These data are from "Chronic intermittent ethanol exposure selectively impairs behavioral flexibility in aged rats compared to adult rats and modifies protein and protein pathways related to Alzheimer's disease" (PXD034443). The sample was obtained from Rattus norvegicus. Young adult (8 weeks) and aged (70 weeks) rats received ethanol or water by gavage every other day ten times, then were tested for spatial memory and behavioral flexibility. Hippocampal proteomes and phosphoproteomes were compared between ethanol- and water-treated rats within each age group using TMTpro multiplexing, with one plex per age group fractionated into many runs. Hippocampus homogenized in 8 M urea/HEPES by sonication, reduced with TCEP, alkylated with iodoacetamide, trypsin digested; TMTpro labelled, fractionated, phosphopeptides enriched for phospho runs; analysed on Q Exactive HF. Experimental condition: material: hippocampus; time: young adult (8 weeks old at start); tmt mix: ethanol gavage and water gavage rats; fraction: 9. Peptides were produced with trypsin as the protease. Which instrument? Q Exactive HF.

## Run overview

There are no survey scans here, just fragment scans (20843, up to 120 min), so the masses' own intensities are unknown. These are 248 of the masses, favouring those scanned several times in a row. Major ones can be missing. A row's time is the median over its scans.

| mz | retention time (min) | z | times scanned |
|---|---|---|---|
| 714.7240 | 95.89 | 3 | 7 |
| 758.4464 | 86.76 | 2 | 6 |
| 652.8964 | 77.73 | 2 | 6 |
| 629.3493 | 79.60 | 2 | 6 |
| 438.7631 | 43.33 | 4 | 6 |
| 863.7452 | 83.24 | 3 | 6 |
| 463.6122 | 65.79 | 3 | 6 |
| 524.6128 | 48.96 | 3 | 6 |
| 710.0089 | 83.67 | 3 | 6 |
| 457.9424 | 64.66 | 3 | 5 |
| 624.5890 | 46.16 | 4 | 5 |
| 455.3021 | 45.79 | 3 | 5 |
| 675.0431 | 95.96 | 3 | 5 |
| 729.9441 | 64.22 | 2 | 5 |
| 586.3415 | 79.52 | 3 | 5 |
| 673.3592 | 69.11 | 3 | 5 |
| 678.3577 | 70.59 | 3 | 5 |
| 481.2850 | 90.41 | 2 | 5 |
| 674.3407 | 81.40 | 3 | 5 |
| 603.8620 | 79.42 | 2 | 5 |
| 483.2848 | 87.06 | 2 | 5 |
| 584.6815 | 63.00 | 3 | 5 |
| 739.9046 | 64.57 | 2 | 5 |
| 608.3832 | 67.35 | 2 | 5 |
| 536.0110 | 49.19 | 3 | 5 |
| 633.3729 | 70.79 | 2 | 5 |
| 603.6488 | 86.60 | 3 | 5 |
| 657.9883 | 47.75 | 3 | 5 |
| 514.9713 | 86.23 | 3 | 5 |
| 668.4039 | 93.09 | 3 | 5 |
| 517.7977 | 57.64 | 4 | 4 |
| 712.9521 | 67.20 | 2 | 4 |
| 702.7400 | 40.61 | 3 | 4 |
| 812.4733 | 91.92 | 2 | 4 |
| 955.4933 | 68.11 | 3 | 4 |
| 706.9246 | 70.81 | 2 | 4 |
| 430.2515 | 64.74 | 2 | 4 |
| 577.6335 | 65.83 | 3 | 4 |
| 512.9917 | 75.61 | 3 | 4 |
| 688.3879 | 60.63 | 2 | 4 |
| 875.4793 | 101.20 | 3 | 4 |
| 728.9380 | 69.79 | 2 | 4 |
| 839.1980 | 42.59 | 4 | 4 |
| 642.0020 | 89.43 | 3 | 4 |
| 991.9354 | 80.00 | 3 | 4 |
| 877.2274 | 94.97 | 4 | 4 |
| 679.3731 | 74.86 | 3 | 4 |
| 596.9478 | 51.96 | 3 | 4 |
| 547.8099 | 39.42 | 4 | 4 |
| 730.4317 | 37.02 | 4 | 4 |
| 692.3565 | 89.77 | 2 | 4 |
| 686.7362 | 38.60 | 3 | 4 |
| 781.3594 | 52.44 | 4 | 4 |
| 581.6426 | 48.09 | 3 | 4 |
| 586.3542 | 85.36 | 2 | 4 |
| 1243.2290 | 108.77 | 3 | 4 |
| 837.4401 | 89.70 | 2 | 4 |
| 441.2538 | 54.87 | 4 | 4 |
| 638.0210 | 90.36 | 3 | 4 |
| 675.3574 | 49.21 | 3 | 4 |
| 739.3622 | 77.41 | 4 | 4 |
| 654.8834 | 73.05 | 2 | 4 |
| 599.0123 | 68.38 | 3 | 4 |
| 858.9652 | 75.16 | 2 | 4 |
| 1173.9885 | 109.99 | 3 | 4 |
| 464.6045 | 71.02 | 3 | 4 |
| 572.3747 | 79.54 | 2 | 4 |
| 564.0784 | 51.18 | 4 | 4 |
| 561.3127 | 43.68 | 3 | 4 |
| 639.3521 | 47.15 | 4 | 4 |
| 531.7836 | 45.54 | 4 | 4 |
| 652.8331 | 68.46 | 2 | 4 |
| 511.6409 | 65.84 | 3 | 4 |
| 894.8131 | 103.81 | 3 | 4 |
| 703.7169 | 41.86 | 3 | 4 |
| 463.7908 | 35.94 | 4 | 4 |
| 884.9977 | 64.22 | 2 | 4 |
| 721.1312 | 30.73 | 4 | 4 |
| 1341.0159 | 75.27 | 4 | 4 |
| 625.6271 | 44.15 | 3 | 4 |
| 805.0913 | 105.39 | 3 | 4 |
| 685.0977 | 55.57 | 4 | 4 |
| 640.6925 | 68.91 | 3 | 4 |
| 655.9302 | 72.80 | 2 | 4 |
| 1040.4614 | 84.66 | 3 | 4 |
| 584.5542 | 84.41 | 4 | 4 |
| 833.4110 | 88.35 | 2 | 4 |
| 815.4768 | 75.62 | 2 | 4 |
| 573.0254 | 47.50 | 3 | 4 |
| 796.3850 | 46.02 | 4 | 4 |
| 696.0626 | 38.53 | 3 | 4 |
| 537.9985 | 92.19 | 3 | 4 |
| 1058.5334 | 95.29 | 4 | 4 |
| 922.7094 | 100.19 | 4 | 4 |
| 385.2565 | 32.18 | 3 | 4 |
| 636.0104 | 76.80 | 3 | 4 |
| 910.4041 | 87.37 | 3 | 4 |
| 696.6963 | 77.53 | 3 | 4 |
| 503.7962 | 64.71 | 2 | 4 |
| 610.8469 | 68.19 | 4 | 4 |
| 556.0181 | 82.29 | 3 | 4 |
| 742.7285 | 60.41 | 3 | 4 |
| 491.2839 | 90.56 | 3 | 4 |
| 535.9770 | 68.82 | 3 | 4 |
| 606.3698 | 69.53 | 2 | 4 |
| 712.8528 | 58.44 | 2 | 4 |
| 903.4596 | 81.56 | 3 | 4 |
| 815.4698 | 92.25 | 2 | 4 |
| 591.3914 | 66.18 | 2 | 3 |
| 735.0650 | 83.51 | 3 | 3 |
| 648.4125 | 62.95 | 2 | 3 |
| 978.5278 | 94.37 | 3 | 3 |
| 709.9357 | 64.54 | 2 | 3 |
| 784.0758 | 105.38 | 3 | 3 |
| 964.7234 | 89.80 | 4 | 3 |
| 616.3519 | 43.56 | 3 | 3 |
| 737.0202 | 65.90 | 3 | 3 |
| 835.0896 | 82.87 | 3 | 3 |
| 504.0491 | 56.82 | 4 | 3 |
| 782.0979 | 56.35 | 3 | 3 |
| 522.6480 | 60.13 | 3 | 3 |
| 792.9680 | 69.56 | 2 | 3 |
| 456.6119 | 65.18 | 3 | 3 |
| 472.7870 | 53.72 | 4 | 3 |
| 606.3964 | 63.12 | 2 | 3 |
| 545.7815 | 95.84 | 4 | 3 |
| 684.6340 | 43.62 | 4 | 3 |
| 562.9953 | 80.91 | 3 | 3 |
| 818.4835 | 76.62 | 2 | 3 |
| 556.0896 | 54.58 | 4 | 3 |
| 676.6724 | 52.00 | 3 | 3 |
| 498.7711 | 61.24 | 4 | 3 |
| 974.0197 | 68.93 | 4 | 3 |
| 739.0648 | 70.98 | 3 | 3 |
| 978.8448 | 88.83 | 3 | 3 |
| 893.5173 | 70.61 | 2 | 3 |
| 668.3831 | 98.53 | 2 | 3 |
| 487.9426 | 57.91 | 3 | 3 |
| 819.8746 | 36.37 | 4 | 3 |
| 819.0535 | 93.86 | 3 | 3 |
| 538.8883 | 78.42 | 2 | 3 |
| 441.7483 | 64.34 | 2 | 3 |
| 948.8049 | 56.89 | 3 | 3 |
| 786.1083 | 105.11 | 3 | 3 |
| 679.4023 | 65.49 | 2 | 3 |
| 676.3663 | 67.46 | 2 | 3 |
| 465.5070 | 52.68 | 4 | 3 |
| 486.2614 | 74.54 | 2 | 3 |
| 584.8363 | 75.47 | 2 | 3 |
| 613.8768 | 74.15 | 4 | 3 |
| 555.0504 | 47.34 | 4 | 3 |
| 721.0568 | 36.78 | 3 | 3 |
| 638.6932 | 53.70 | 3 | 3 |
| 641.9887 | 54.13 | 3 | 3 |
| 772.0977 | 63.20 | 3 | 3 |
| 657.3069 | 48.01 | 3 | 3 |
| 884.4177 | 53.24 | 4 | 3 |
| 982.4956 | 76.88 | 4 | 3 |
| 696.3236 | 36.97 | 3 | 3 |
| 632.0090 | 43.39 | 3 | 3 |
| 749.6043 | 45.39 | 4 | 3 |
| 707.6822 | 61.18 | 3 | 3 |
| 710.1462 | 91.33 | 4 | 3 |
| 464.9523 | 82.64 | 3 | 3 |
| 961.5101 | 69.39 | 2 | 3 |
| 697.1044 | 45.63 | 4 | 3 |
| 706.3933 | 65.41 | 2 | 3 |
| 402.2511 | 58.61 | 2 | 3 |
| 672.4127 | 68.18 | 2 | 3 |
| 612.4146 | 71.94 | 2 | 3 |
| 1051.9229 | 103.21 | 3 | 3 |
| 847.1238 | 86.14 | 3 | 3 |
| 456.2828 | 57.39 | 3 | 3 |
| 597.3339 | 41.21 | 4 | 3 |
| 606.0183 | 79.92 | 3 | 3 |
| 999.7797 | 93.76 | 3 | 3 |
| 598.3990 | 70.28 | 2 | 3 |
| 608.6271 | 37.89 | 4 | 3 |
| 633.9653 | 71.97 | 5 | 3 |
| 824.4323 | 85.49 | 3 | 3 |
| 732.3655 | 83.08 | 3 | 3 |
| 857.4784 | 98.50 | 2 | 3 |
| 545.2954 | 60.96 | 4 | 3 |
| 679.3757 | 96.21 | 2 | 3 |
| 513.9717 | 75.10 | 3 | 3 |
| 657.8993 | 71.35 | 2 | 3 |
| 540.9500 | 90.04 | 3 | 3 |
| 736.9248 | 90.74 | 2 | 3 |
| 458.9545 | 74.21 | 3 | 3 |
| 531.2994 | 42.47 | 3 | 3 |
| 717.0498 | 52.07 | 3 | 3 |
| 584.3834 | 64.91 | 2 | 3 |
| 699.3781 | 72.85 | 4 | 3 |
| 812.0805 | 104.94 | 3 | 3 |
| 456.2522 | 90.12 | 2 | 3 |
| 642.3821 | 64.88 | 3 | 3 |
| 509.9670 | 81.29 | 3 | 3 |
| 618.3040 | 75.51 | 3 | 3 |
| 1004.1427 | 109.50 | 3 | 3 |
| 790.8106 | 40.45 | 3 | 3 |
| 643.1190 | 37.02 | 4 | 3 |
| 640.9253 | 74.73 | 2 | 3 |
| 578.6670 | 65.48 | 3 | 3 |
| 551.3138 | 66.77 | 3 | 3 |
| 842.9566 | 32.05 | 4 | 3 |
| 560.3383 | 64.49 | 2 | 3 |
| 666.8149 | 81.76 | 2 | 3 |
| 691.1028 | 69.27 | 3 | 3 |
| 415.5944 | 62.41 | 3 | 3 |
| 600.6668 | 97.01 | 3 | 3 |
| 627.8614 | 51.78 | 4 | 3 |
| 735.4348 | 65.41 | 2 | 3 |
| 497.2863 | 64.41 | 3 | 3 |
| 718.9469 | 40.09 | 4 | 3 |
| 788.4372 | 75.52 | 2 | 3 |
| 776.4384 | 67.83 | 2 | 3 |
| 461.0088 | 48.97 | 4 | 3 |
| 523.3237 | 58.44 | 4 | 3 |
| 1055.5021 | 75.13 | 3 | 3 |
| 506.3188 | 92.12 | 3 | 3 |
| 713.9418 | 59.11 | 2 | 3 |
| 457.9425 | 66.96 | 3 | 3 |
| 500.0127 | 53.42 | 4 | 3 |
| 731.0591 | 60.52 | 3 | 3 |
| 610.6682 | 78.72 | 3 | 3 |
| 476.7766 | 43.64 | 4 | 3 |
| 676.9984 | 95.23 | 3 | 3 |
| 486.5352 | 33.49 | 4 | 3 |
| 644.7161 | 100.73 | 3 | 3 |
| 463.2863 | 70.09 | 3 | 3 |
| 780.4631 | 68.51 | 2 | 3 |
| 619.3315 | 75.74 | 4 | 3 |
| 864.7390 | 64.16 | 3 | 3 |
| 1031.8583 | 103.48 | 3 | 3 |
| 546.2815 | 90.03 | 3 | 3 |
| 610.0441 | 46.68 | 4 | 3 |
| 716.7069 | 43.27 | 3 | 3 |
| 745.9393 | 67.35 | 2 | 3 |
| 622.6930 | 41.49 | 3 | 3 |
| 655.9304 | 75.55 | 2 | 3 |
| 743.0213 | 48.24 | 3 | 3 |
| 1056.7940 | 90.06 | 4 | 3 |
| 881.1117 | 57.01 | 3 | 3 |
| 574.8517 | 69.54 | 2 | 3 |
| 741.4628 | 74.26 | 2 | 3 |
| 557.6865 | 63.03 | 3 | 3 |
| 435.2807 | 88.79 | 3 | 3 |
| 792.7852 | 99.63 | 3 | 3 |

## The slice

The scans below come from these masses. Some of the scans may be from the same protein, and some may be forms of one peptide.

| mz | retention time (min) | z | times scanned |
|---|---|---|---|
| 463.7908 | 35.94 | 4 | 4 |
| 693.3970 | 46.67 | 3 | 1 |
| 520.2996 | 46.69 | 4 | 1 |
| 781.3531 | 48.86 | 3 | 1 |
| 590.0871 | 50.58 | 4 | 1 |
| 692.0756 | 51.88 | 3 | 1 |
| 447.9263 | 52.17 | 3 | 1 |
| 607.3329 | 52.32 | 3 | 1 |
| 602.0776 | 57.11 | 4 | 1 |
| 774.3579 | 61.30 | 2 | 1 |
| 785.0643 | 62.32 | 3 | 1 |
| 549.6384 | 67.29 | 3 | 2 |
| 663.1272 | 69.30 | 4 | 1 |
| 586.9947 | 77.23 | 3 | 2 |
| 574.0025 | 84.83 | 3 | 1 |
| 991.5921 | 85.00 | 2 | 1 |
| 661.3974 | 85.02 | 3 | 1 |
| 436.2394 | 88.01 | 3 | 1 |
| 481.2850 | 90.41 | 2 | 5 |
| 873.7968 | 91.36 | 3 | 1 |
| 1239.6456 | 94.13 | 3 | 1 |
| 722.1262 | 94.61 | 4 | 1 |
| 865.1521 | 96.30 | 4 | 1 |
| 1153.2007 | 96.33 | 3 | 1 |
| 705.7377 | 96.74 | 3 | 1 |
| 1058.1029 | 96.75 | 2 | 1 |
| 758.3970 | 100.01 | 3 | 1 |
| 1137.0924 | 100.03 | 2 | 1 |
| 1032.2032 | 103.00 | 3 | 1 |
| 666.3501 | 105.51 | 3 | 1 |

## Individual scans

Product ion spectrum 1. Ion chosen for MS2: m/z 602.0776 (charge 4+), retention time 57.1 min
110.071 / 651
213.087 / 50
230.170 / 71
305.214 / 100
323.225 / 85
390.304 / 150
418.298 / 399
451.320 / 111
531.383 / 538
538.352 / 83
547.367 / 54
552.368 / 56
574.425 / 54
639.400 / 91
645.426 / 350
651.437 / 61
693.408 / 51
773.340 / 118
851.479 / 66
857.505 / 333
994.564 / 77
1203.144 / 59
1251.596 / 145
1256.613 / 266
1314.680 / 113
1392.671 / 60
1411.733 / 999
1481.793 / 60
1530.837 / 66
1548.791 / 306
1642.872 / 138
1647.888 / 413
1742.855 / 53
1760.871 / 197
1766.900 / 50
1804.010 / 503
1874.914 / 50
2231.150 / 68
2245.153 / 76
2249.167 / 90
Peak assignments:
- y1, 451.320
- y2, 552.368
- y3, 639.400
- y5, 851.479
- y8, 1314.680
- y9, 1411.733
- y10, 1548.791
- y12, 1760.871
- y13, 1874.914
- b1, 418.298
- b2, 531.383
- b3, 645.426
- b5, 857.505
- b6, 994.564
- b12, 1766.900
- y12-18, 1742.855
- a1, 390.304
- prec^2, 1203.144
- PD internal, 213.087
- PC[+57.0215]FRPD internal, 773.340
- imm. H, 110.071
- whole tag, 305.214
Peptide matches:
#1 [+304.2071]-ILNPDHPC[+57.0215]FRPDSTK[+304.2071] (prob. 99%)

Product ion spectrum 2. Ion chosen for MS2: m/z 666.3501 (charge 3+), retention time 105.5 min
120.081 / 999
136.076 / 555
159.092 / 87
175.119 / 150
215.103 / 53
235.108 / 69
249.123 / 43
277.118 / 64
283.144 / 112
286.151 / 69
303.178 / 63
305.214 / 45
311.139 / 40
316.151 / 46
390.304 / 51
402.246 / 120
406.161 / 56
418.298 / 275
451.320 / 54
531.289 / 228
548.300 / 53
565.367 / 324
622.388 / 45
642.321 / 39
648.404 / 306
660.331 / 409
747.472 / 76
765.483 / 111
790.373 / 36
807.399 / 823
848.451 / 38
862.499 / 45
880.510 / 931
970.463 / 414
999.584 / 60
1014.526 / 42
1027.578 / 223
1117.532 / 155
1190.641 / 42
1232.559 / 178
Peak assignments:
- y1, 175.119
- y2, 303.178
- y3, 402.246
- y4, 531.289
- y5, 660.331
- y6, 807.399
- y7, 970.463
- y8, 1117.532
- y9, 1232.559
- y12^2, 790.373
- b1, 418.298
- b2, 565.367
- b4, 765.483
- b5, 880.510
- b6, 1027.578
- b7, 1190.641
- y2-17, 286.151
- y5-18, 642.321
- b3-18, 648.404
- b4-18, 747.472
- b5-18, 862.499
- a1, 390.304
- a6, 999.584
- VD internal, 215.103
- FT internal, 249.123
- FE internal, 277.118
- FY-28 internal, 283.144
- FY internal, 311.139
- TVD internal, 316.151
- FEE internal, 406.161
- imm. F, 120.081
- imm. Y, 136.076
- whole tag, 305.214
Peptide matches:
#1 [+304.2071]-LFTVDFYFEEVQR (prob. 99%)

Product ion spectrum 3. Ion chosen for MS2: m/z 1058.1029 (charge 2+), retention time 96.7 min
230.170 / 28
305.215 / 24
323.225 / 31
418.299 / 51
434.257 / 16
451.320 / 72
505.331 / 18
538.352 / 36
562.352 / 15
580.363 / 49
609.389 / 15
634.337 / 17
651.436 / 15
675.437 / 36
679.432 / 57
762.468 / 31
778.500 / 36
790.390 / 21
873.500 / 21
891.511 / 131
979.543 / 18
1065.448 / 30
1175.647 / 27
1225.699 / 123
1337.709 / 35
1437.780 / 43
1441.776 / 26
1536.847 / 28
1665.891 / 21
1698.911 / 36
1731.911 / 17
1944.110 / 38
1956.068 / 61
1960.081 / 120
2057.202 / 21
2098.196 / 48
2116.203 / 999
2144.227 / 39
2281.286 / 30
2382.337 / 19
Peak assignments:
- y1, 451.320
- y2, 580.363
- y3, 679.432
- y4, 778.500
- b1, 418.299
- b2, 505.331
- b3, 562.352
- b4, 675.437
- b5, 762.468
- b6, 891.511
- b9, 1337.709
- b6-18, 873.500
- whole tag, 305.215
Peptide matches:
#1 [+304.2071]-ISGLSEPWYVVEK[+304.2071] (prob. 99%)

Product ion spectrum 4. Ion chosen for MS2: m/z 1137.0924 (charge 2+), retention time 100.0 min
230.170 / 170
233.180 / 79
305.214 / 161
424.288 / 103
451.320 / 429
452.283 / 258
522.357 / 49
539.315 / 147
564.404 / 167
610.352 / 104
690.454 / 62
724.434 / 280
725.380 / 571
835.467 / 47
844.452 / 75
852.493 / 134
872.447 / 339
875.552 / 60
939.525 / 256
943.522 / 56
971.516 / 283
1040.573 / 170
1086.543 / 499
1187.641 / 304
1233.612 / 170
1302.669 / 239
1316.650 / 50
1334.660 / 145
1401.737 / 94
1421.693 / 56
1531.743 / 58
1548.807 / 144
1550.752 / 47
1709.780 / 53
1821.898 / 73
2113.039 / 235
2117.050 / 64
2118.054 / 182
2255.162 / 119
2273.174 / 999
Peak assignments:
- y1, 451.320
- y2, 564.404
- y3, 724.434
- y4, 852.493
- y5, 939.525
- y6, 1040.573
- y7, 1187.641
- y8, 1302.669
- y9, 1401.737
- y10, 1548.807
- y13, 1821.898
- b1, 452.283
- b2, 539.315
- b3, 610.352
- b4, 725.380
- b5, 872.447
- b6, 971.516
- b7, 1086.543
- b8, 1233.612
- b9, 1334.660
- b10, 1421.693
- b12, 1709.780
- y4-17, 835.467
- b9-18, 1316.650
- b11-18, 1531.743
- a1, 424.288
- a5, 844.452
- a6, 943.522
- prec, 2273.174
- whole tag, 305.214
Peptide matches:
#1 [+304.2071]-FSADFVDFTSQC[+57.0215]LK[+304.2071] (prob. 99%)

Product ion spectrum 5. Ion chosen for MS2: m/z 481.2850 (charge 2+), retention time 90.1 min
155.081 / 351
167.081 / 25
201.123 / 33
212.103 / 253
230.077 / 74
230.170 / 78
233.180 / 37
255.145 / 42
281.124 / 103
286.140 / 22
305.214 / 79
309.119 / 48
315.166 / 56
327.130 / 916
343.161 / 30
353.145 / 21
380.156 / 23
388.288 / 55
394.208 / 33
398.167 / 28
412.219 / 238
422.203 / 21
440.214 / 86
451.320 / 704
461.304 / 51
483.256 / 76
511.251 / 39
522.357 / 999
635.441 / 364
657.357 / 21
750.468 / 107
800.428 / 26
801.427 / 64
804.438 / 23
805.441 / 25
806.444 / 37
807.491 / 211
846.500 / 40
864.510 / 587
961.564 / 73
Peak assignments: nothing assigned
Peptide matches: not identified

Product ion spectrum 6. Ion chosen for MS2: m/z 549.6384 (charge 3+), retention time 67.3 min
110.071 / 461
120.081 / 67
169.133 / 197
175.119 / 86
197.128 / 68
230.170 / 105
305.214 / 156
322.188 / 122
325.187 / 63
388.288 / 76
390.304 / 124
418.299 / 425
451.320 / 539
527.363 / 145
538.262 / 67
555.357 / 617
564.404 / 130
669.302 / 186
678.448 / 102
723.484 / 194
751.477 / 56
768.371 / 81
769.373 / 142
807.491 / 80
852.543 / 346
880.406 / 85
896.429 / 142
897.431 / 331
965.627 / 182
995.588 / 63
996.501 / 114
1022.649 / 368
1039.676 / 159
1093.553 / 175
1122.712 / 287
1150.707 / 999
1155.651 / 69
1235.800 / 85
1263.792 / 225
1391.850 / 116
Peak assignments:
- y1, 175.119
- y2, 322.188
- y4, 538.262
- y5, 669.302
- y6, 768.371
- y7, 896.429
- b1, 418.299
- b2, 555.357
- b4, 751.477
- a1, 390.304
- a2, 527.363
- a4, 723.484
- PVQ internal, 325.187
- imm. H, 110.071
- imm. F, 120.081
- whole tag, 305.214
Peptide matches:
#1 [+304.2071]-IHPVQVMSEFR (prob. 99%)

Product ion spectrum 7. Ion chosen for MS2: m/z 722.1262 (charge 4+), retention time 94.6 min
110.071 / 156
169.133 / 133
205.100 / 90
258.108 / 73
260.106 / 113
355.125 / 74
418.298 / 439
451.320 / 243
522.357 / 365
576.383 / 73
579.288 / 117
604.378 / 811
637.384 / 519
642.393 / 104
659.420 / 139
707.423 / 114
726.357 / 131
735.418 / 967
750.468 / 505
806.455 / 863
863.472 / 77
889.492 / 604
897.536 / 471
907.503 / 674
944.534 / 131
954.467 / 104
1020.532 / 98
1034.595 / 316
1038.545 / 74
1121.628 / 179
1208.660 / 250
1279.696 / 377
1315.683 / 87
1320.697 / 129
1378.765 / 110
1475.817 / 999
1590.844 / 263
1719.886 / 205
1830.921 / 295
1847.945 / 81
Peak assignments:
- y1, 451.320
- y2, 522.357
- y3, 637.384
- y4, 750.468
- y5, 897.536
- y6, 1034.595
- y7, 1121.628
- y8, 1208.660
- y9, 1279.696
- y10, 1378.765
- y11, 1475.817
- y12, 1590.844
- y13, 1719.886
- y14, 1847.945
- b1, 418.298
- b2, 604.378
- b3, 735.418
- b4, 806.455
- b5, 907.503
- b6, 1038.545
- y14-17, 1830.921
- b5-18, 889.492
- b6-18, 1020.532
- a2, 576.383
- a3, 707.423
- QE internal, 258.108
- MQ internal, 260.106
- PVASSH internal, 579.288
- imm. H, 110.071
Peptide matches:
#1 [+304.2071]-LWMATMQEDPVASSHFIDAK[+304.2071] (prob. 99%)

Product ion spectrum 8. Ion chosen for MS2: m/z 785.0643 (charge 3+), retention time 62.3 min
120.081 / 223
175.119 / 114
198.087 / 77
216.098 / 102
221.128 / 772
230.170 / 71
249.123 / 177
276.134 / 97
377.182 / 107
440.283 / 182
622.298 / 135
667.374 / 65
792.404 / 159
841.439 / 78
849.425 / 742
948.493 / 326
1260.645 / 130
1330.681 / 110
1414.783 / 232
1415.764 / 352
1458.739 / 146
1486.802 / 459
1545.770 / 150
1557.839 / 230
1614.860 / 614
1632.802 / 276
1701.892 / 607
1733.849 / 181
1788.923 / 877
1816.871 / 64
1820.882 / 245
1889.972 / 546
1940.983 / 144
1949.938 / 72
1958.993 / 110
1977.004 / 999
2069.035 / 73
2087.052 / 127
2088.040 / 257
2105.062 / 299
Peak assignments:
- y1, 175.119
- y5, 622.298
- y7, 792.404
- y8, 849.425
- y9, 948.493
- imm. F, 120.081
Peptide matches:
#1 [+304.2071]-TFQSTSSGAAYVGGIC[+57.0215]SLSR (prob. 90%)

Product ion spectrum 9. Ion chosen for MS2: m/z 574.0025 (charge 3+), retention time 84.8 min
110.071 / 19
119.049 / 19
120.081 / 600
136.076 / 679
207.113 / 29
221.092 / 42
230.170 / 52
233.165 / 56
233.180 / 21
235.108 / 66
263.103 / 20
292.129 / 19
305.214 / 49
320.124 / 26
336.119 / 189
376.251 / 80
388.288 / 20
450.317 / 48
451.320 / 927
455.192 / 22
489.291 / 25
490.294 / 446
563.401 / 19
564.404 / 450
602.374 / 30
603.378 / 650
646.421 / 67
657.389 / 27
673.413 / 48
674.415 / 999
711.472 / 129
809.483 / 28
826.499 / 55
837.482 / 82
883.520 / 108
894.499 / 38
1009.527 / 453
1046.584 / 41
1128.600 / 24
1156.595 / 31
Peak assignments:
- y1, 451.320
- y2, 564.404
- y3, 711.472
- y4, 826.499
- y5, 883.520
- y6, 1046.584
- b1, 376.251
- b2, 490.294
- b3, 603.378
- b4, 674.415
- b5, 837.482
- b6, 894.499
- b7, 1009.527
- b8, 1156.595
- b4-17, 657.389
- a4, 646.421
- a5, 809.483
- a8, 1128.600
- AY-28 internal, 207.113
- YG internal, 221.092
- AY internal, 235.108
- DF internal, 263.103
- AYG internal, 292.129
- GDF internal, 320.124
- YGD internal, 336.119
- imm. F, 120.081
- imm. Y, 136.076
- whole tag, 305.214
Peptide matches:
#1 [+304.2071]-ANLAYGDFIK[+304.2071] (prob. 99%)

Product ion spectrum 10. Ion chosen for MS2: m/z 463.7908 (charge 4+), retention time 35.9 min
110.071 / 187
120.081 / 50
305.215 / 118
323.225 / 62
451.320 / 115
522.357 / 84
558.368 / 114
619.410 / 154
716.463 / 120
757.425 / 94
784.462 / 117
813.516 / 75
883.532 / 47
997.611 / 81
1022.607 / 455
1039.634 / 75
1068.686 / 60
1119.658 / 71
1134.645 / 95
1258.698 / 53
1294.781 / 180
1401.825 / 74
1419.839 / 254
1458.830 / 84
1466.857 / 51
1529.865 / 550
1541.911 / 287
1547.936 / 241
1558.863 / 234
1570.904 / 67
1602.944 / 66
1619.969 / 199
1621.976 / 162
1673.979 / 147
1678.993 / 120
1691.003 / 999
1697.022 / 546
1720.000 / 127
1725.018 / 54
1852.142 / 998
Peak assignments:
- y1, 451.320
- y2, 522.357
- y3, 619.410
- y4, 716.463
- y5, 813.516
- y7, 1068.686
- y9, 1294.781
- b2, 558.368
- b4, 784.462
- b5, 883.532
- b6, 1039.634
- b10, 1401.825
- b6-17, 1022.607
- b7-17, 1119.658
- prec, 1852.142
- whole tag, 305.215
Peptide matches:
#1 [+304.2071]-PRPEVRPPPAK[+304.2071] (prob. 99%)

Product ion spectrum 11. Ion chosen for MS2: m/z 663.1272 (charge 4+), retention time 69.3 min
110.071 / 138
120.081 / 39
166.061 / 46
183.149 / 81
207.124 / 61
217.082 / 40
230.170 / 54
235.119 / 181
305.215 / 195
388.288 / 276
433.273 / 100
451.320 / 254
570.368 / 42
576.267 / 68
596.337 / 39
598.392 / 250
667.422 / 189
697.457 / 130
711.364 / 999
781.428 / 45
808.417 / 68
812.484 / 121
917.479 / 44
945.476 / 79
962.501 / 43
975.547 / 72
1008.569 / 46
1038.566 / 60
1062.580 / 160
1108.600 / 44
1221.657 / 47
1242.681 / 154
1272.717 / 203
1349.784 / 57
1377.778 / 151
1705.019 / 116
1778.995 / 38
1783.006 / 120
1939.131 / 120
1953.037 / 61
Peak assignments:
- y1, 451.320
- y2, 598.392
- y3, 697.457
- y4, 812.484
- y5, 975.547
- y6, 1062.580
- y8, 1272.717
- y9, 1705.019
- y11, 1939.131
- b1, 433.273
- b2, 596.337
- b3, 711.364
- b4, 808.417
- b5, 945.476
- b6, 1377.778
- b11, 1953.037
- a5, 917.479
- a6, 1349.784
- PH-28 internal, 207.124
- PH internal, 235.119
- HK[+304.2071] internal, 570.368
- PISYD internal, 576.267
- PHK[+304.2071] internal, 667.422
- imm. H, 110.071
- imm. F, 120.081
- whole tag, 305.215
Peptide matches:
#1 [+304.2071]-QYDPHK[+304.2071]PISYDVFK[+304.2071] (prob. 99%)

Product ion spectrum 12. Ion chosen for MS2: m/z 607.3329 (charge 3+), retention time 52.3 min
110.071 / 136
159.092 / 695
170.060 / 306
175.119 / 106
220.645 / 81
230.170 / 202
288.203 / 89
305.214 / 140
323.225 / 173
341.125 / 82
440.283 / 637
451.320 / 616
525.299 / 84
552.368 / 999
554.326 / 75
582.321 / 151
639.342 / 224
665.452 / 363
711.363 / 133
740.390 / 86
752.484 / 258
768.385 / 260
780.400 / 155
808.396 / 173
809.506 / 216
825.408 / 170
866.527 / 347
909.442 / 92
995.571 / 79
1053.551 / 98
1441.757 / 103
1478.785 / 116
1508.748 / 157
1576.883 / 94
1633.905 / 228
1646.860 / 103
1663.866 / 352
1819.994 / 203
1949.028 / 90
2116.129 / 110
Peak assignments:
- y1, 451.320
- y2, 552.368
- y3, 665.452
- y4, 752.484
- y5, 809.506
- y6, 866.527
- y7, 995.571
- prec, 1819.994
- imm. W, 159.092
- whole tag, 305.214
Peptide matches:
#1 [+304.2071]-WGGGYEGGSLTK[+304.2071] (prob. 99%)

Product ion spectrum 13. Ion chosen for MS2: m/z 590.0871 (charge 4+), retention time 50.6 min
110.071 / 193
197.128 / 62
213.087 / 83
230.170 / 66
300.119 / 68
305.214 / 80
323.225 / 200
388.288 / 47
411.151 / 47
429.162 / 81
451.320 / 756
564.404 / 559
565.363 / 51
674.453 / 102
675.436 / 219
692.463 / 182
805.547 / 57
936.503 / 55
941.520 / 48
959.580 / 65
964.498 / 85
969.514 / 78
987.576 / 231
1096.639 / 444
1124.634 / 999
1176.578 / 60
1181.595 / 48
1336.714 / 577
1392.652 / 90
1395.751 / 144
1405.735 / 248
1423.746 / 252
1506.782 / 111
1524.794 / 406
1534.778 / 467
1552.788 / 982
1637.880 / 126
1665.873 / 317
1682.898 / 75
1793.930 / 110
Peak assignments: nothing assigned
Peptide matches: unknown

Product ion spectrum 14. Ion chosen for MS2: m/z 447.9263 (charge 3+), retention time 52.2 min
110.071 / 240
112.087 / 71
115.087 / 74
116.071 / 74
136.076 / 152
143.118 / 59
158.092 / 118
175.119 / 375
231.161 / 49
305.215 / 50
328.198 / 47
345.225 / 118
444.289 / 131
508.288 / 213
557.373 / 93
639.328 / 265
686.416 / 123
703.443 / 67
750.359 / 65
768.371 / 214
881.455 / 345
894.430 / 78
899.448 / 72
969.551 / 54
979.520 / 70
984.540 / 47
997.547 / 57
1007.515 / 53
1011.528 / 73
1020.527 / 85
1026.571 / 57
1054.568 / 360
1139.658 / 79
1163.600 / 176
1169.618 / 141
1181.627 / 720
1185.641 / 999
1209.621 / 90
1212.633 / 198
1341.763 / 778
Peak assignments:
- y1, 175.119
- y3, 345.225
- y4, 508.288
- y5, 639.328
- y6, 768.371
- y7, 881.455
- b1^2, 231.161
- b3, 703.443
- b5, 997.547
- b6, 1054.568
- y1-17, 158.092
- y3-17, 328.198
- y6-18, 750.359
- b2-17, 557.373
- b3-17, 686.416
- a5, 969.551
- a6, 1026.571
- prec, 1341.763
- imm. R-17, 112.087
- imm. Y, 136.076
- whole tag, 305.215
Peptide matches:
#1 [+304.2071]-RLEMYGIR (prob. 99%)

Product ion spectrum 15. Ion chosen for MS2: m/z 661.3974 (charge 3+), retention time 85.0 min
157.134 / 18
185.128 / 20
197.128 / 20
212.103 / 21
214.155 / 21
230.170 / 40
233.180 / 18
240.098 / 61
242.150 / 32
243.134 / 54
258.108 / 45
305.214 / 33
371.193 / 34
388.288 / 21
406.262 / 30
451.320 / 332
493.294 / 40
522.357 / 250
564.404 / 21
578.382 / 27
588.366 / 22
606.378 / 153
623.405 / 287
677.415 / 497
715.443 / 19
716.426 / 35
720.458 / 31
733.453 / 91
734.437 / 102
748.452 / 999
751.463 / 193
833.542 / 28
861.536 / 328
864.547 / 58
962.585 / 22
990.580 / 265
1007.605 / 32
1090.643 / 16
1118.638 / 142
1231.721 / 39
Peak assignments:
- y1, 451.320
- y2, 522.357
- y3, 623.405
- y4, 751.463
- y5, 864.547
- b1, 406.262
- b2, 493.294
- b3, 606.378
- b4, 677.415
- b5, 748.452
- b6, 861.536
- b7, 990.580
- b8, 1118.638
- b9, 1231.721
- y4-18, 733.453
- y4-17, 734.437
- b3-18, 588.366
- a3, 578.382
- a5, 720.458
- a6, 833.542
- a7, 962.585
- a8, 1090.643
- LA-28 internal, 157.134
- LA internal, 185.128
- QI-28 internal, 214.155
- EQ-18 internal, 240.098
- QI internal, 242.150
- LE internal, 243.134
- EQ internal, 258.108
- LEQ internal, 371.193
- whole tag, 305.214
Peptide matches:
#1 [+304.2071]-TSLAALEQIQTAK[+304.2071] (prob. 99%)

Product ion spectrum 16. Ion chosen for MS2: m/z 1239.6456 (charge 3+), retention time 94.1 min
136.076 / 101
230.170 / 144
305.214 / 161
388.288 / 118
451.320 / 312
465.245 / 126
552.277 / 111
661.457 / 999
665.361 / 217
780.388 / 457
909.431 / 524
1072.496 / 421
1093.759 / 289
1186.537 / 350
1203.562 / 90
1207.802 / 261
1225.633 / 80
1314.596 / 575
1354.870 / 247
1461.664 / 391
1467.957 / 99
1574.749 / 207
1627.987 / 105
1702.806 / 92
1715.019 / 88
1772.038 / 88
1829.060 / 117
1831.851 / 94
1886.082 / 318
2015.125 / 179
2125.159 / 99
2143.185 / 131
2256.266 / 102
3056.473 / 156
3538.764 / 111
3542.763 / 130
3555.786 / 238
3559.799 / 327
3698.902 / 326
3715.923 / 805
Peak assignments:
- y1, 451.320
- y3, 661.457
- y4, 1093.759
- y5, 1207.802
- y6, 1354.870
- y7, 1467.957
- y8, 1627.987
- y9, 1715.019
- y10, 1772.038
- y11, 1829.060
- y12, 1886.082
- y13, 2015.125
- y14, 2143.185
- y15, 2256.266
- b1, 465.245
- b2, 552.277
- b3, 665.361
- b4, 780.388
- b5, 909.431
- b6, 1072.496
- b7, 1186.537
- b8, 1314.596
- b9, 1461.664
- b10, 1574.749
- b11, 1702.806
- b12, 1831.851
- b21, 3056.473
- y14-18, 2125.159
- imm. Y, 136.076
- whole tag, 305.214
Peptide matches:
#1 [+304.2071]-C[+57.0215]SIDEYNQFLQEGGGSC[+57.0215]LFNK[+304.2071]PLK[+304.2071] (prob. 99%)

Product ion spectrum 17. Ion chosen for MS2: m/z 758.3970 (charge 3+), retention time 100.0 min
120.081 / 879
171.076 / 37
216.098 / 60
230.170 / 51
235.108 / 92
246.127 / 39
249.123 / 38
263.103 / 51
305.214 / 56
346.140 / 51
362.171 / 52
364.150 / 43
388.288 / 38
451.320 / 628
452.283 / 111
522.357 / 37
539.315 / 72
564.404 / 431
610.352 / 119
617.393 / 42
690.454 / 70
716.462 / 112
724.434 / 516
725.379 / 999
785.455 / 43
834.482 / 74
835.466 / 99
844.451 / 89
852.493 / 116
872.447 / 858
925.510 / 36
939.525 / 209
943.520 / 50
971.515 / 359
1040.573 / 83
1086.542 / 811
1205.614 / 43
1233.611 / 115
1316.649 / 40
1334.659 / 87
The same neutral mass as scan 4, in a different charge state and at about the same time. Shared peaks include scan 4's b8, b9, y1, y2, y3, y4, y5 and y6.
Peak assignments:
- y1, 451.320
- y2, 564.404
- y3, 724.434
- y4, 852.493
- y5, 939.525
- y6, 1040.573
- b1, 452.283
- b2, 539.315
- b3, 610.352
- b4, 725.379
- b5, 872.447
- b6, 971.515
- b7, 1086.542
- b8, 1233.611
- b9, 1334.659
- y4-18, 834.482
- y4-17, 835.466
- b9-18, 1316.649
- a5, 844.451
- a6, 943.520
- a8, 1205.614
- SQ internal, 216.098
- DF-28 internal, 235.108
- FT internal, 249.123
- DF internal, 263.103
- DFT-18 internal, 346.140
- DFV internal, 362.171
- DFT internal, 364.150
- imm. F, 120.081
- whole tag, 305.214
Peptide matches:
#1 [+304.2071]-FSADFVDFTSQC[+57.0215]LK[+304.2071] (prob. 99%)

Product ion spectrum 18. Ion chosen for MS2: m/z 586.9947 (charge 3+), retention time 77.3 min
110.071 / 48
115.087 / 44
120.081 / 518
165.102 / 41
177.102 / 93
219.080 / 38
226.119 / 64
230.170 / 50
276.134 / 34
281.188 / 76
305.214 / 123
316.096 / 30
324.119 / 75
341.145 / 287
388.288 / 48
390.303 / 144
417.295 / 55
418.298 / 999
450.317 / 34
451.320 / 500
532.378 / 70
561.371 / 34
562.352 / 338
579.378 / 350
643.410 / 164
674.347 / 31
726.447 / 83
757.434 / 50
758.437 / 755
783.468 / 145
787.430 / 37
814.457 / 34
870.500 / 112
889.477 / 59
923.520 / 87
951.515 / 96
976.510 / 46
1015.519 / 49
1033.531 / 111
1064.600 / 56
Peak assignments:
- y1, 451.320
- y2, 579.378
- y3, 726.447
- y4, 783.468
- y5, 870.500
- b1, 418.298
- b3, 643.410
- b4, 758.437
- b5, 889.477
- b6, 976.510
- b7, 1033.531
- y2-18, 561.371
- y2-17, 562.352
- b7-18, 1015.519
- a1, 390.303
- MS internal, 219.080
- PQ internal, 226.119
- FQ internal, 276.134
- PQD internal, 341.145
- imm. F, 120.081
- whole tag, 305.214
Peptide matches:
#1 [+304.2071]-LPQDMSGFQK[+304.2071] (prob. 99%)

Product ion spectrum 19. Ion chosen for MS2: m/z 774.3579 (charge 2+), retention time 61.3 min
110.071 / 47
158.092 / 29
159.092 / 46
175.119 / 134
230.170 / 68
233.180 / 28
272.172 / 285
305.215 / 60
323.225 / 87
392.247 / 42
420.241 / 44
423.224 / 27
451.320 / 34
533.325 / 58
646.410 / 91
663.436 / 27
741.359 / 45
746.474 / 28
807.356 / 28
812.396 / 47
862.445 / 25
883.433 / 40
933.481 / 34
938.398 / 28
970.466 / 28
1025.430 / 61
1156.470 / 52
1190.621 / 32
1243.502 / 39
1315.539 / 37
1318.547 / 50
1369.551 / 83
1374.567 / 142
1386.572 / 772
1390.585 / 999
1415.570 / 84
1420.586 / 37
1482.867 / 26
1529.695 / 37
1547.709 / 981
Peak assignments:
- y1, 175.119
- y7, 807.356
- y8, 938.398
- y9, 1025.430
- y10, 1156.470
- b1, 392.247
- b4, 741.359
- b5, 812.396
- b6, 883.433
- b7, 970.466
- y1-17, 158.092
- prec, 1547.709
- imm. W, 159.092
- whole tag, 305.215
Peptide matches:
#1 [+304.2071]-SMSMAASC[+57.0215]WGR (prob. 90%)

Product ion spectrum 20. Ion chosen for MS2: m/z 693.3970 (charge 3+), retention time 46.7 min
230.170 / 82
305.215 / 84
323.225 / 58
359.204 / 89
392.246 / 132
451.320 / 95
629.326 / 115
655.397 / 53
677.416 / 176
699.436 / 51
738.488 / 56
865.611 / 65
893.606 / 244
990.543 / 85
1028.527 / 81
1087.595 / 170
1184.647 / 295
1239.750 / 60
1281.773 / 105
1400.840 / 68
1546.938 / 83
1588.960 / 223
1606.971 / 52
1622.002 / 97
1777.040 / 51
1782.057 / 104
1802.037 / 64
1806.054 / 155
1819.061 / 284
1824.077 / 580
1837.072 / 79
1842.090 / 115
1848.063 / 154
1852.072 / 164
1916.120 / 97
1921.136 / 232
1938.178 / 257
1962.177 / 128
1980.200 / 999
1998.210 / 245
Peak assignments:
- y3, 359.204
- b1, 392.246
- b4, 699.436
- y9-98, 1281.773
- y12-98, 1588.960
- b10-98, 1622.002
- b12-98, 1806.054
- whole tag, 305.215
Peptide matches:
#1 [+304.2071]-SPPIPAK[+304.2071]PRS[+79.9663]PSR (prob. 80%)
#2 another sequence or form (prob. 20%)

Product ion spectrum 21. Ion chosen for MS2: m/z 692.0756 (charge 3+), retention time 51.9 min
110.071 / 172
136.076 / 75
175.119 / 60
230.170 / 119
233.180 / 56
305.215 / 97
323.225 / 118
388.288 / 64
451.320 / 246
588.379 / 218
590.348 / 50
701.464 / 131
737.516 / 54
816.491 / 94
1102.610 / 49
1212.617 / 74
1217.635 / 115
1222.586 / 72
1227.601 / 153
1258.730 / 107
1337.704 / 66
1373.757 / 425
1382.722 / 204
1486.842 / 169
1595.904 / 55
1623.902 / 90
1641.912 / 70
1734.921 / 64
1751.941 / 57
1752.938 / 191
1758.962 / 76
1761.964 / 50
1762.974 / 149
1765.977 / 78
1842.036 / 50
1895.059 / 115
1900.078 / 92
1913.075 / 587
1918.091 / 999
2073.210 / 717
Peak assignments:
- y1, 451.320
- y2, 588.379
- y3, 701.464
- y4, 816.491
- y9, 1337.704
- b1, 737.516
- b6, 1258.730
- b7, 1373.757
- b8, 1486.842
- b9, 1623.902
- a9, 1595.904
- imm. H, 110.071
- whole tag, 305.215
Peptide matches:
#1 [+304.2071]-K[+304.2071]GTFTDDLHK[+304.2071] (prob. 99%)

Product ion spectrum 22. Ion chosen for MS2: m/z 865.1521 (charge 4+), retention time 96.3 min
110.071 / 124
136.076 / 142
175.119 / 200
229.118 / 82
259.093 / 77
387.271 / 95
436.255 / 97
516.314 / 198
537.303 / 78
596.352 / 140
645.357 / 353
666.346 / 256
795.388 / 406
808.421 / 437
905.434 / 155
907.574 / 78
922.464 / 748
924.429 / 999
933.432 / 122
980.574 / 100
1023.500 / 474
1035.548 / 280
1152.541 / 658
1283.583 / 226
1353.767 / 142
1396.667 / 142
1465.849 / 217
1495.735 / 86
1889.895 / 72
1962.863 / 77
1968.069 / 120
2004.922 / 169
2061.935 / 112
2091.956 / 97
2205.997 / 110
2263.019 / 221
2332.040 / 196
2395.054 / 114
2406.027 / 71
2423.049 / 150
Peak assignments:
- y1, 175.119
- y3, 387.271
- y4, 516.314
- y5, 645.357
- y6, 808.421
- y7, 922.464
- y8, 1035.548
- y17, 1962.863
- y18, 2061.935
- b1, 436.255
- b2, 537.303
- b3, 666.346
- b4, 795.388
- b5, 924.429
- b6, 1023.500
- b7, 1152.541
- b8, 1283.583
- b9, 1396.667
- b10, 1495.735
- b14, 1889.895
- b15, 2004.922
- b16, 2091.956
- b17, 2205.997
- b18, 2263.019
- b19, 2423.049
- y7-17, 905.434
- b19-17, 2406.027
- a19, 2395.054
- EV internal, 229.118
- EE internal, 259.093
- imm. H, 110.071
- imm. Y, 136.076
Peptide matches:
#1 [+304.2071]-MTEEEVEMLVAGHEDSNGC[+57.0215]INYEELVR (prob. 99%)

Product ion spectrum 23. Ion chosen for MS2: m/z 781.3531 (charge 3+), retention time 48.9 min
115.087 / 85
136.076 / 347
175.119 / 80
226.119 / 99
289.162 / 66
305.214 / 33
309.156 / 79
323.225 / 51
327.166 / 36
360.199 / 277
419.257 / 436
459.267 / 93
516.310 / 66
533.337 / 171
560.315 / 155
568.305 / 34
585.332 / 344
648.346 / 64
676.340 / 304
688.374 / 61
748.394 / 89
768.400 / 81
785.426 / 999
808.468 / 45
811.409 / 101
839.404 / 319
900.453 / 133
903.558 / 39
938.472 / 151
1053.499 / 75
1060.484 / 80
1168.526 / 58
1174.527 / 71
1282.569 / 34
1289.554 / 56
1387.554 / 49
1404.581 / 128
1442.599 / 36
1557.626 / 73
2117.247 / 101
Peak assignments:
- y1, 175.119
- y2, 289.162
- y3, 360.199
- y4, 459.267
- y5, 560.315
- y6, 688.374
- y7, 785.426
- y8, 900.453
- y9, 1060.484
- y10, 1174.527
- y11, 1289.554
- y12, 1404.581
- b1, 419.257
- b2, 516.310
- b3, 676.340
- b4, 839.404
- b5, 938.472
- b6, 1053.499
- b7, 1168.526
- b8, 1282.569
- b9, 1442.599
- b10, 1557.626
- y7-17, 768.400
- y12-17, 1387.554
- a3, 648.346
- a4, 811.409
- PQ internal, 226.119
- PQT-18 internal, 309.156
- PQT internal, 327.166
- imm. Y, 136.076
- whole tag, 305.214
Peptide matches:
#1 [+304.2071]-NPC[+57.0215]YVDDNC[+57.0215]DPQTVANR (prob. 99%)

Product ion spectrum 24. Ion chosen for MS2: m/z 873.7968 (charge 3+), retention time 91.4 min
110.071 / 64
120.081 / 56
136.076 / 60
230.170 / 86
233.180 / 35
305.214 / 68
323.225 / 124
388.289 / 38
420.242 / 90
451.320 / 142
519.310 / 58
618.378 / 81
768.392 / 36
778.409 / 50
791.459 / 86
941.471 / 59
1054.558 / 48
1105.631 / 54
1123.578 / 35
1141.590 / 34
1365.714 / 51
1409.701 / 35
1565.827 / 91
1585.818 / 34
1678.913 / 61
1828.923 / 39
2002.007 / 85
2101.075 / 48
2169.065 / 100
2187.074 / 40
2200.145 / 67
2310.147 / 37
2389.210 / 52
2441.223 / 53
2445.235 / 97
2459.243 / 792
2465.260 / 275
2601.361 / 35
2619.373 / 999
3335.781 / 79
Peak assignments:
- y1, 451.320
- y4, 791.459
- y7, 1105.631
- y9, 1365.714
- y11, 1565.827
- y12, 1678.913
- y14, 2002.007
- y15, 2101.075
- y16, 2200.145
- b1, 420.242
- b2, 519.310
- b3, 618.378
- b4, 778.409
- b5, 941.471
- b6, 1054.558
- b7, 1141.590
- b13, 1828.923
- b16, 2169.065
- b7-18, 1123.578
- prec, 2619.373
- imm. Y, 136.076
- whole tag, 305.214
Peptide matches:
#1 [+304.2071]-DVVC[+57.0215]YLSLMETGRPQDK[+304.2071] (prob. 99%)

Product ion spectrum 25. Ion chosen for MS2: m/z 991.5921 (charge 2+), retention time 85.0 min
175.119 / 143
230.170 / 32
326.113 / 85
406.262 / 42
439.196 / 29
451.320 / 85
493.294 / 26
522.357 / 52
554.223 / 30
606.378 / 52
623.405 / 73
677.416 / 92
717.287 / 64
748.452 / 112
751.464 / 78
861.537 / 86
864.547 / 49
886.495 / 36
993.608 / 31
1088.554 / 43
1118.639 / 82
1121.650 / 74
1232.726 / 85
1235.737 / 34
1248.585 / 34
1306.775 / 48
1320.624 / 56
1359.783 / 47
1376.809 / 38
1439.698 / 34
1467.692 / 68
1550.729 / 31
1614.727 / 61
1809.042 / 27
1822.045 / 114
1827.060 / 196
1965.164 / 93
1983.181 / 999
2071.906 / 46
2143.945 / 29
The same neutral mass as scan 15, at another charge and at about the same time. Shared peaks include scan 15's b5, b6, b8, y1, y2, y3, y4 and y5.
Peak assignments:
- y1, 451.320
- y2, 522.357
- y3, 623.405
- y4, 751.464
- y5, 864.547
- y7, 1121.650
- y10, 1376.809
- b1, 406.262
- b2, 493.294
- b3, 606.378
- b4, 677.416
- b5, 748.452
- b6, 861.537
- b8, 1118.639
- b10, 1359.783
Peptide matches:
#1 [+304.2071]-TSLAALEQIQTAK[+304.2071] (prob. 99%)

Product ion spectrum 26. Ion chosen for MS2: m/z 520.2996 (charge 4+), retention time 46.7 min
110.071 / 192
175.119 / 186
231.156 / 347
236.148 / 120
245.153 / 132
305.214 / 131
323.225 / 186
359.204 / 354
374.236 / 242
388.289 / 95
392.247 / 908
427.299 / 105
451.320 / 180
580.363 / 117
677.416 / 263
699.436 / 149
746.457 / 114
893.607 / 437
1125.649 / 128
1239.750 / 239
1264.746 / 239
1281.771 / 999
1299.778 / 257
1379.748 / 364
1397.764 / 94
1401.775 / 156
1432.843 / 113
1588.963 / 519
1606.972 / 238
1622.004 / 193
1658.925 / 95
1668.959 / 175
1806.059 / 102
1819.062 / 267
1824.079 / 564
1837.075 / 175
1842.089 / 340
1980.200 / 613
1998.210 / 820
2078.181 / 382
Peak assignments:
- y1, 175.119
- y3, 359.204
- y9, 1379.748
- b1, 392.247
- b4, 699.436
- y9-98, 1281.771
- y11-98^2, 746.457
- y12-98, 1588.963
- b10-98, 1622.004
- prec, 2078.181
- whole tag, 305.214
Peptide matches:
#1 [+304.2071]-SPPIPAK[+304.2071]PRS[+79.9663]PSR (prob. 85%)
#2 another sequence or form (prob. 15%)

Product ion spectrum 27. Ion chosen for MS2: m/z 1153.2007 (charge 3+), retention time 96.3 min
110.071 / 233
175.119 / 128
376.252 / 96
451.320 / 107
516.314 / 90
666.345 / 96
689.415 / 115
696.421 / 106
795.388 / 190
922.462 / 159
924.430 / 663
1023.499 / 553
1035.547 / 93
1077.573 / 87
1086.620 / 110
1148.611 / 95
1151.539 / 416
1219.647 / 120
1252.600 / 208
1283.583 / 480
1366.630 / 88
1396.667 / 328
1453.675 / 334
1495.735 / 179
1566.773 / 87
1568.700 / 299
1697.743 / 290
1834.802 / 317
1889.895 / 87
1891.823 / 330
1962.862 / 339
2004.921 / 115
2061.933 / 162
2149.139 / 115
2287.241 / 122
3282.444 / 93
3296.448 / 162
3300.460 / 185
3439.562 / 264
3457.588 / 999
The same neutral mass as scan 22, in a different charge state and at about the same time. Recurring here: that scan's b14, b15, y1, y4, y7, y8, y17 and y18.
Peak assignments:
- y1, 175.119
- y4, 516.314
- y7, 922.462
- y8, 1035.547
- y10, 1252.600
- y11, 1366.630
- y12, 1453.675
- y13, 1568.700
- y14, 1697.743
- y15, 1834.802
- y16, 1891.823
- y17, 1962.862
- y18, 2061.933
- b3, 666.345
- b4, 795.388
- b5, 924.430
- b6, 1023.499
- b8, 1283.583
- b9, 1396.667
- b10, 1495.735
- b11, 1566.773
- b14, 1889.895
- b15, 2004.921
- prec, 3457.588
- imm. H, 110.071
Peptide matches:
#1 [+304.2071]-MTEEEVEMLVAGHEDSNGC[+57.0215]INYEELVR (prob. 99%)

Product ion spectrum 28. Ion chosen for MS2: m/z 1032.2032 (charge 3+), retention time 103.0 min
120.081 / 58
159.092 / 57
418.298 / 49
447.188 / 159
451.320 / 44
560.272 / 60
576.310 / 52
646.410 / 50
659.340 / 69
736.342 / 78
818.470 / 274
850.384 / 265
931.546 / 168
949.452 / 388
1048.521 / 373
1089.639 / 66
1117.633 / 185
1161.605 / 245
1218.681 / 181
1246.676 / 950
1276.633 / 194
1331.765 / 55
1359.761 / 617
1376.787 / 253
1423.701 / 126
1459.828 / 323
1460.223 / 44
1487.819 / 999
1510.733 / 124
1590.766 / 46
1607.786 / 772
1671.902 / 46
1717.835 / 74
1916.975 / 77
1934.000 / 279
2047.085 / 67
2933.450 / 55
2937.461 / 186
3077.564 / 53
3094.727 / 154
Peak assignments:
- y6, 576.310
- y7, 736.342
- y8, 850.384
- y9, 949.452
- y10, 1048.521
- y11, 1161.605
- y12, 1276.633
- y13, 1423.701
- y14, 1510.733
- y15, 1607.786
- b4, 818.470
- b5, 931.546
- b6, 1117.633
- b7, 1246.676
- b8, 1359.761
- b9, 1487.819
- b11, 1671.902
- b13, 1934.000
- b14, 2047.085
- y15-17, 1590.766
- y16-18, 1717.835
- b13-17, 1916.975
- a6, 1089.639
- a7, 1218.681
- a8, 1331.765
- a9, 1459.828
- PSFD internal, 447.188
- PSFDI internal, 560.272
- PSFDIV internal, 659.340
- imm. F, 120.081
- imm. W, 159.092
Peptide matches:
#1 [+304.2071]-RIEDLWELQPSFDIVVNC[+57.0215]SGLGSR (prob. 99%)

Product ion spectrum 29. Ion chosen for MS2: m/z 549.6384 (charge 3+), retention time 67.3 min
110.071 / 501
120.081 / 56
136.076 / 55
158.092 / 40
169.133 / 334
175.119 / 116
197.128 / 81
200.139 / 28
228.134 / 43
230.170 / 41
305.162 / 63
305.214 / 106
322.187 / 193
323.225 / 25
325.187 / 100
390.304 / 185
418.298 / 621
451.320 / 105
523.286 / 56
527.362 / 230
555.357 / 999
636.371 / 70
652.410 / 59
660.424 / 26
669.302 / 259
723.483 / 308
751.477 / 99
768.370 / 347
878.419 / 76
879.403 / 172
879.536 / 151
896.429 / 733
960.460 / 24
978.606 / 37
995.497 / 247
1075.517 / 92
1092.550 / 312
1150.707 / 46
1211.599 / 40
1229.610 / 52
Same precursor as scan 6 and at about the same time. Recurring here: that scan's b1, b2, b4, y1, y2, y5, y6 and y7.
Peak assignments:
- y1, 175.119
- y2, 322.187
- y5, 669.302
- y6, 768.370
- y7, 896.429
- y8, 995.497
- y9, 1092.550
- y10, 1229.610
- b1, 418.298
- b2, 555.357
- b3, 652.410
- b4, 751.477
- b5, 879.536
- b6, 978.606
- y1-17, 158.092
- y2-17, 305.162
- y7-18, 878.419
- y7-17, 879.403
- y9-17, 1075.517
- y10-18, 1211.599
- a1, 390.304
- a2, 527.362
- a4, 723.483
- PV-28 internal, 169.133
- PV internal, 197.128
- VQ-28 internal, 200.139
- VQ internal, 228.134
- PVQ internal, 325.187
- imm. H, 110.071
- imm. F, 120.081
- whole tag, 305.214
Peptide matches:
#1 [+304.2071]-IHPVQVMSEFR (prob. 99%)

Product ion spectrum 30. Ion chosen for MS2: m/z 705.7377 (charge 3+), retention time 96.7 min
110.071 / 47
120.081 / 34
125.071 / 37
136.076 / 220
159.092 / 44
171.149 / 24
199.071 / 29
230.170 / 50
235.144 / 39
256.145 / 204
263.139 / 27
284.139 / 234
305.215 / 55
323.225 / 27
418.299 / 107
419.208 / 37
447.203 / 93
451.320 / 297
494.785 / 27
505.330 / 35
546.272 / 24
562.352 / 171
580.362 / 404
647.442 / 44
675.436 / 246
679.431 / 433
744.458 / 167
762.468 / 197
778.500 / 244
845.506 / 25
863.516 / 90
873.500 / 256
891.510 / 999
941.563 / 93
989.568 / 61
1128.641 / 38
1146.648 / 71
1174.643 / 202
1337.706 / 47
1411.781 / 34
The same neutral mass as scan 3, in a different charge state and at about the same time. The peaks in common include that scan's b4, b5, b6, b9, y1, y2, y3 and y4.
Peak assignments:
- y1, 451.320
- y2, 580.362
- y3, 679.431
- y4, 778.500
- y5, 941.563
- b1, 418.299
- b2, 505.330
- b3, 562.352
- b4, 675.436
- b5, 762.468
- b6, 891.510
- b8, 1174.643
- b9, 1337.706
- b5-18, 744.458
- b6-18, 873.500
- a4, 647.442
- a6, 863.516
- a8, 1146.648
- YV-28 internal, 235.144
- PW-28 internal, 256.145
- YV internal, 263.139
- PW internal, 284.139
- PWY internal, 447.203
- PWYV internal, 546.272
- imm. Y, 136.076
- imm. W, 159.092
- whole tag, 305.215
Peptide matches:
#1 [+304.2071]-ISGLSEPWYVVEK[+304.2071] (prob. 99%)

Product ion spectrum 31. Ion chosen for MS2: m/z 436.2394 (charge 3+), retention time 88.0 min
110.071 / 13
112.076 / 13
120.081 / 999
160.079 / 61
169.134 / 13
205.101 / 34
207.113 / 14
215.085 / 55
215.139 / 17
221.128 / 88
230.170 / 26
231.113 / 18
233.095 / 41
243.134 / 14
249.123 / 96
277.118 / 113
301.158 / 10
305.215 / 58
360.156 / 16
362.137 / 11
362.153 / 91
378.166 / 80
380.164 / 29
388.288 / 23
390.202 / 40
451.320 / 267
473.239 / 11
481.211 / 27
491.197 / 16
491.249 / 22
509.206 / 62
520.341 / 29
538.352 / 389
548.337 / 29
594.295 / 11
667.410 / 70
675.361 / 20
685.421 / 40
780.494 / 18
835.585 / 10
Peak assignments:
- y1, 451.320
- y2, 538.352
- y3, 685.421
- b2, 233.095
- b3, 380.164
- b4, 509.206
- y2-18, 520.341
- y3-18, 667.410
- y4-18, 780.494
- b2-18, 215.085
- b3-18, 362.153
- b4-18, 491.197
- a2, 205.101
- a4, 481.211
- EL-28 internal, 215.139
- TF-28 internal, 221.128
- TF-18 internal, 231.113
- EL internal, 243.134
- TF internal, 249.123
- FE internal, 277.118
- TFE-18 internal, 360.156
- TFE internal, 378.166
- FEL internal, 390.202
- TFEL internal, 491.249
- imm. F, 120.081
- whole tag, 305.215
Peptide matches:
#1 MTFELFSK[+304.2071] (prob. 99%)

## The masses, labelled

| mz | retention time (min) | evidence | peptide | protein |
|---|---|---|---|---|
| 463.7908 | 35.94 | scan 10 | [+304.2071]-PRPEVRPPPAK[+304.2071] | Mobp |
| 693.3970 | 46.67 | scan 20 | [+304.2071]-SPPIPAK[+304.2071]PRS[+79.9663]PSR (uncertain) | Mobp, if the peptide is right |
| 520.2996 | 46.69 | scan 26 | [+304.2071]-SPPIPAK[+304.2071]PRS[+79.9663]PSR | Mobp |
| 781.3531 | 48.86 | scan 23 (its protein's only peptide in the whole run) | [+304.2071]-NPC[+57.0215]YVDDNC[+57.0215]DPQTVANR | Aldh3b1 (rests on one peptide) |
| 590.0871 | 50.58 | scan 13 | unlabelled | - |
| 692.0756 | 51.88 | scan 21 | [+304.2071]-K[+304.2071]GTFTDDLHK[+304.2071] | Wnk2 |
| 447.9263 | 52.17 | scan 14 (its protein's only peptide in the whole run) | [+304.2071]-RLEMYGIR | Farp1 (rests on one peptide) |
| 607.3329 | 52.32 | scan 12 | [+304.2071]-WGGGYEGGSLTK[+304.2071] | Dgkg |
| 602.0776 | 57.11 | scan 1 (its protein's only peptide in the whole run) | [+304.2071]-ILNPDHPC[+57.0215]FRPDSTK[+304.2071] | Med24 (rests on one peptide) |
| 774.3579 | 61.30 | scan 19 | [+304.2071]-SMSMAASC[+57.0215]WGR | Pitpnm2 |
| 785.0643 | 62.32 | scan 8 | [+304.2071]-TFQSTSSGAAYVGGIC[+57.0215]SLSR | Adam11 |
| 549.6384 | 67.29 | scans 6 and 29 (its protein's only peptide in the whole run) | [+304.2071]-IHPVQVMSEFR | Ctnna3 (rests on one peptide) |
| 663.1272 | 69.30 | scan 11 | [+304.2071]-QYDPHK[+304.2071]PISYDVFK[+304.2071] | Dgkg |
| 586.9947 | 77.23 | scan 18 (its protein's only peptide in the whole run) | [+304.2071]-LPQDMSGFQK[+304.2071] | Cr1l (rests on one peptide) |
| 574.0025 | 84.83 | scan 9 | [+304.2071]-ANLAYGDFIK[+304.2071] | Pitpnm2 |
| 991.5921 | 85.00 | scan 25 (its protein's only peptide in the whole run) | [+304.2071]-TSLAALEQIQTAK[+304.2071] | Gripap1 (rests on one peptide) |
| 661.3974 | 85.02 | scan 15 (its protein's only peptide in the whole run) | [+304.2071]-TSLAALEQIQTAK[+304.2071] | Gripap1 (rests on one peptide) |
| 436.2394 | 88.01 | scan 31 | MTFELFSK[+304.2071] | Gsto1 |
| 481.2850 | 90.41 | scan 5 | unlabelled | - |
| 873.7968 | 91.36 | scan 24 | [+304.2071]-DVVC[+57.0215]YLSLMETGRPQDK[+304.2071] | Dgkg |
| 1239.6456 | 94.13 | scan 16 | [+304.2071]-C[+57.0215]SIDEYNQFLQEGGGSC[+57.0215]LFNK[+304.2071]PLK[+304.2071] | Adam11 |
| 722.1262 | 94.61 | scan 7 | [+304.2071]-LWMATMQEDPVASSHFIDAK[+304.2071] | Gsto1 |
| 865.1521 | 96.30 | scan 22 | [+304.2071]-MTEEEVEMLVAGHEDSNGC[+57.0215]INYEELVR | RCG42490, isoform CRA_d (A6KSD5) |
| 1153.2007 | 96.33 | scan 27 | [+304.2071]-MTEEEVEMLVAGHEDSNGC[+57.0215]INYEELVR | RCG42490, isoform CRA_d (A6KSD5) |
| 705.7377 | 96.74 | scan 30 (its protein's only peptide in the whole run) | [+304.2071]-ISGLSEPWYVVEK[+304.2071] | Trmu (rests on one peptide) |
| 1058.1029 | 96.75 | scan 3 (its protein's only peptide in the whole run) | [+304.2071]-ISGLSEPWYVVEK[+304.2071] | Trmu (rests on one peptide) |
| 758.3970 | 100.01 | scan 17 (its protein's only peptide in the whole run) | [+304.2071]-FSADFVDFTSQC[+57.0215]LK[+304.2071] | Map2k6 (rests on one peptide) |
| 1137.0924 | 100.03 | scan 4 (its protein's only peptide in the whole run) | [+304.2071]-FSADFVDFTSQC[+57.0215]LK[+304.2071] | Map2k6 (rests on one peptide) |
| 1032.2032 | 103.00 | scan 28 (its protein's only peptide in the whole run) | [+304.2071]-RIEDLWELQPSFDIVVNC[+57.0215]SGLGSR | Ddo (rests on one peptide) |
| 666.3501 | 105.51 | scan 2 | [+304.2071]-LFTVDFYFEEVQR | Cpne4 |

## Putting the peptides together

- Scans 7 and 31: 2 peptides of Glutathione S-transferase omega-1 (Gsto1, Q9Z339). These scans cover residues 115-122 and 201-220 of its 241 residues.
- Scans 8 and 16: 2 peptides of ADAM metallopeptidase domain 11 (Adam11, D4A6U1). These scans cover residues 299-318 and 382-405 of its 794 residues.
- Scans 9 and 19: 2 peptides of Phosphatidylinositol transfer protein, membrane-associated 2 (Pitpnm2, A0A8I6AUE0). These scans cover residues 532-541 and 1360-1370 of its 1385 residues.
- Scans 10 and 26: 2 peptides of Myelin-associated oligodendrocyte basic protein (Mobp, Q63327). These scans cover residues 107-119 and 126-136 of its 170 residues. Scan 20 may belong here too.
- Scans 11, 12 and 24: 3 peptides of Diacylglycerol kinase gamma (Dgkg, P49620). These scans cover residues 43-56, 160-176 and 528-539 of its 788 residues.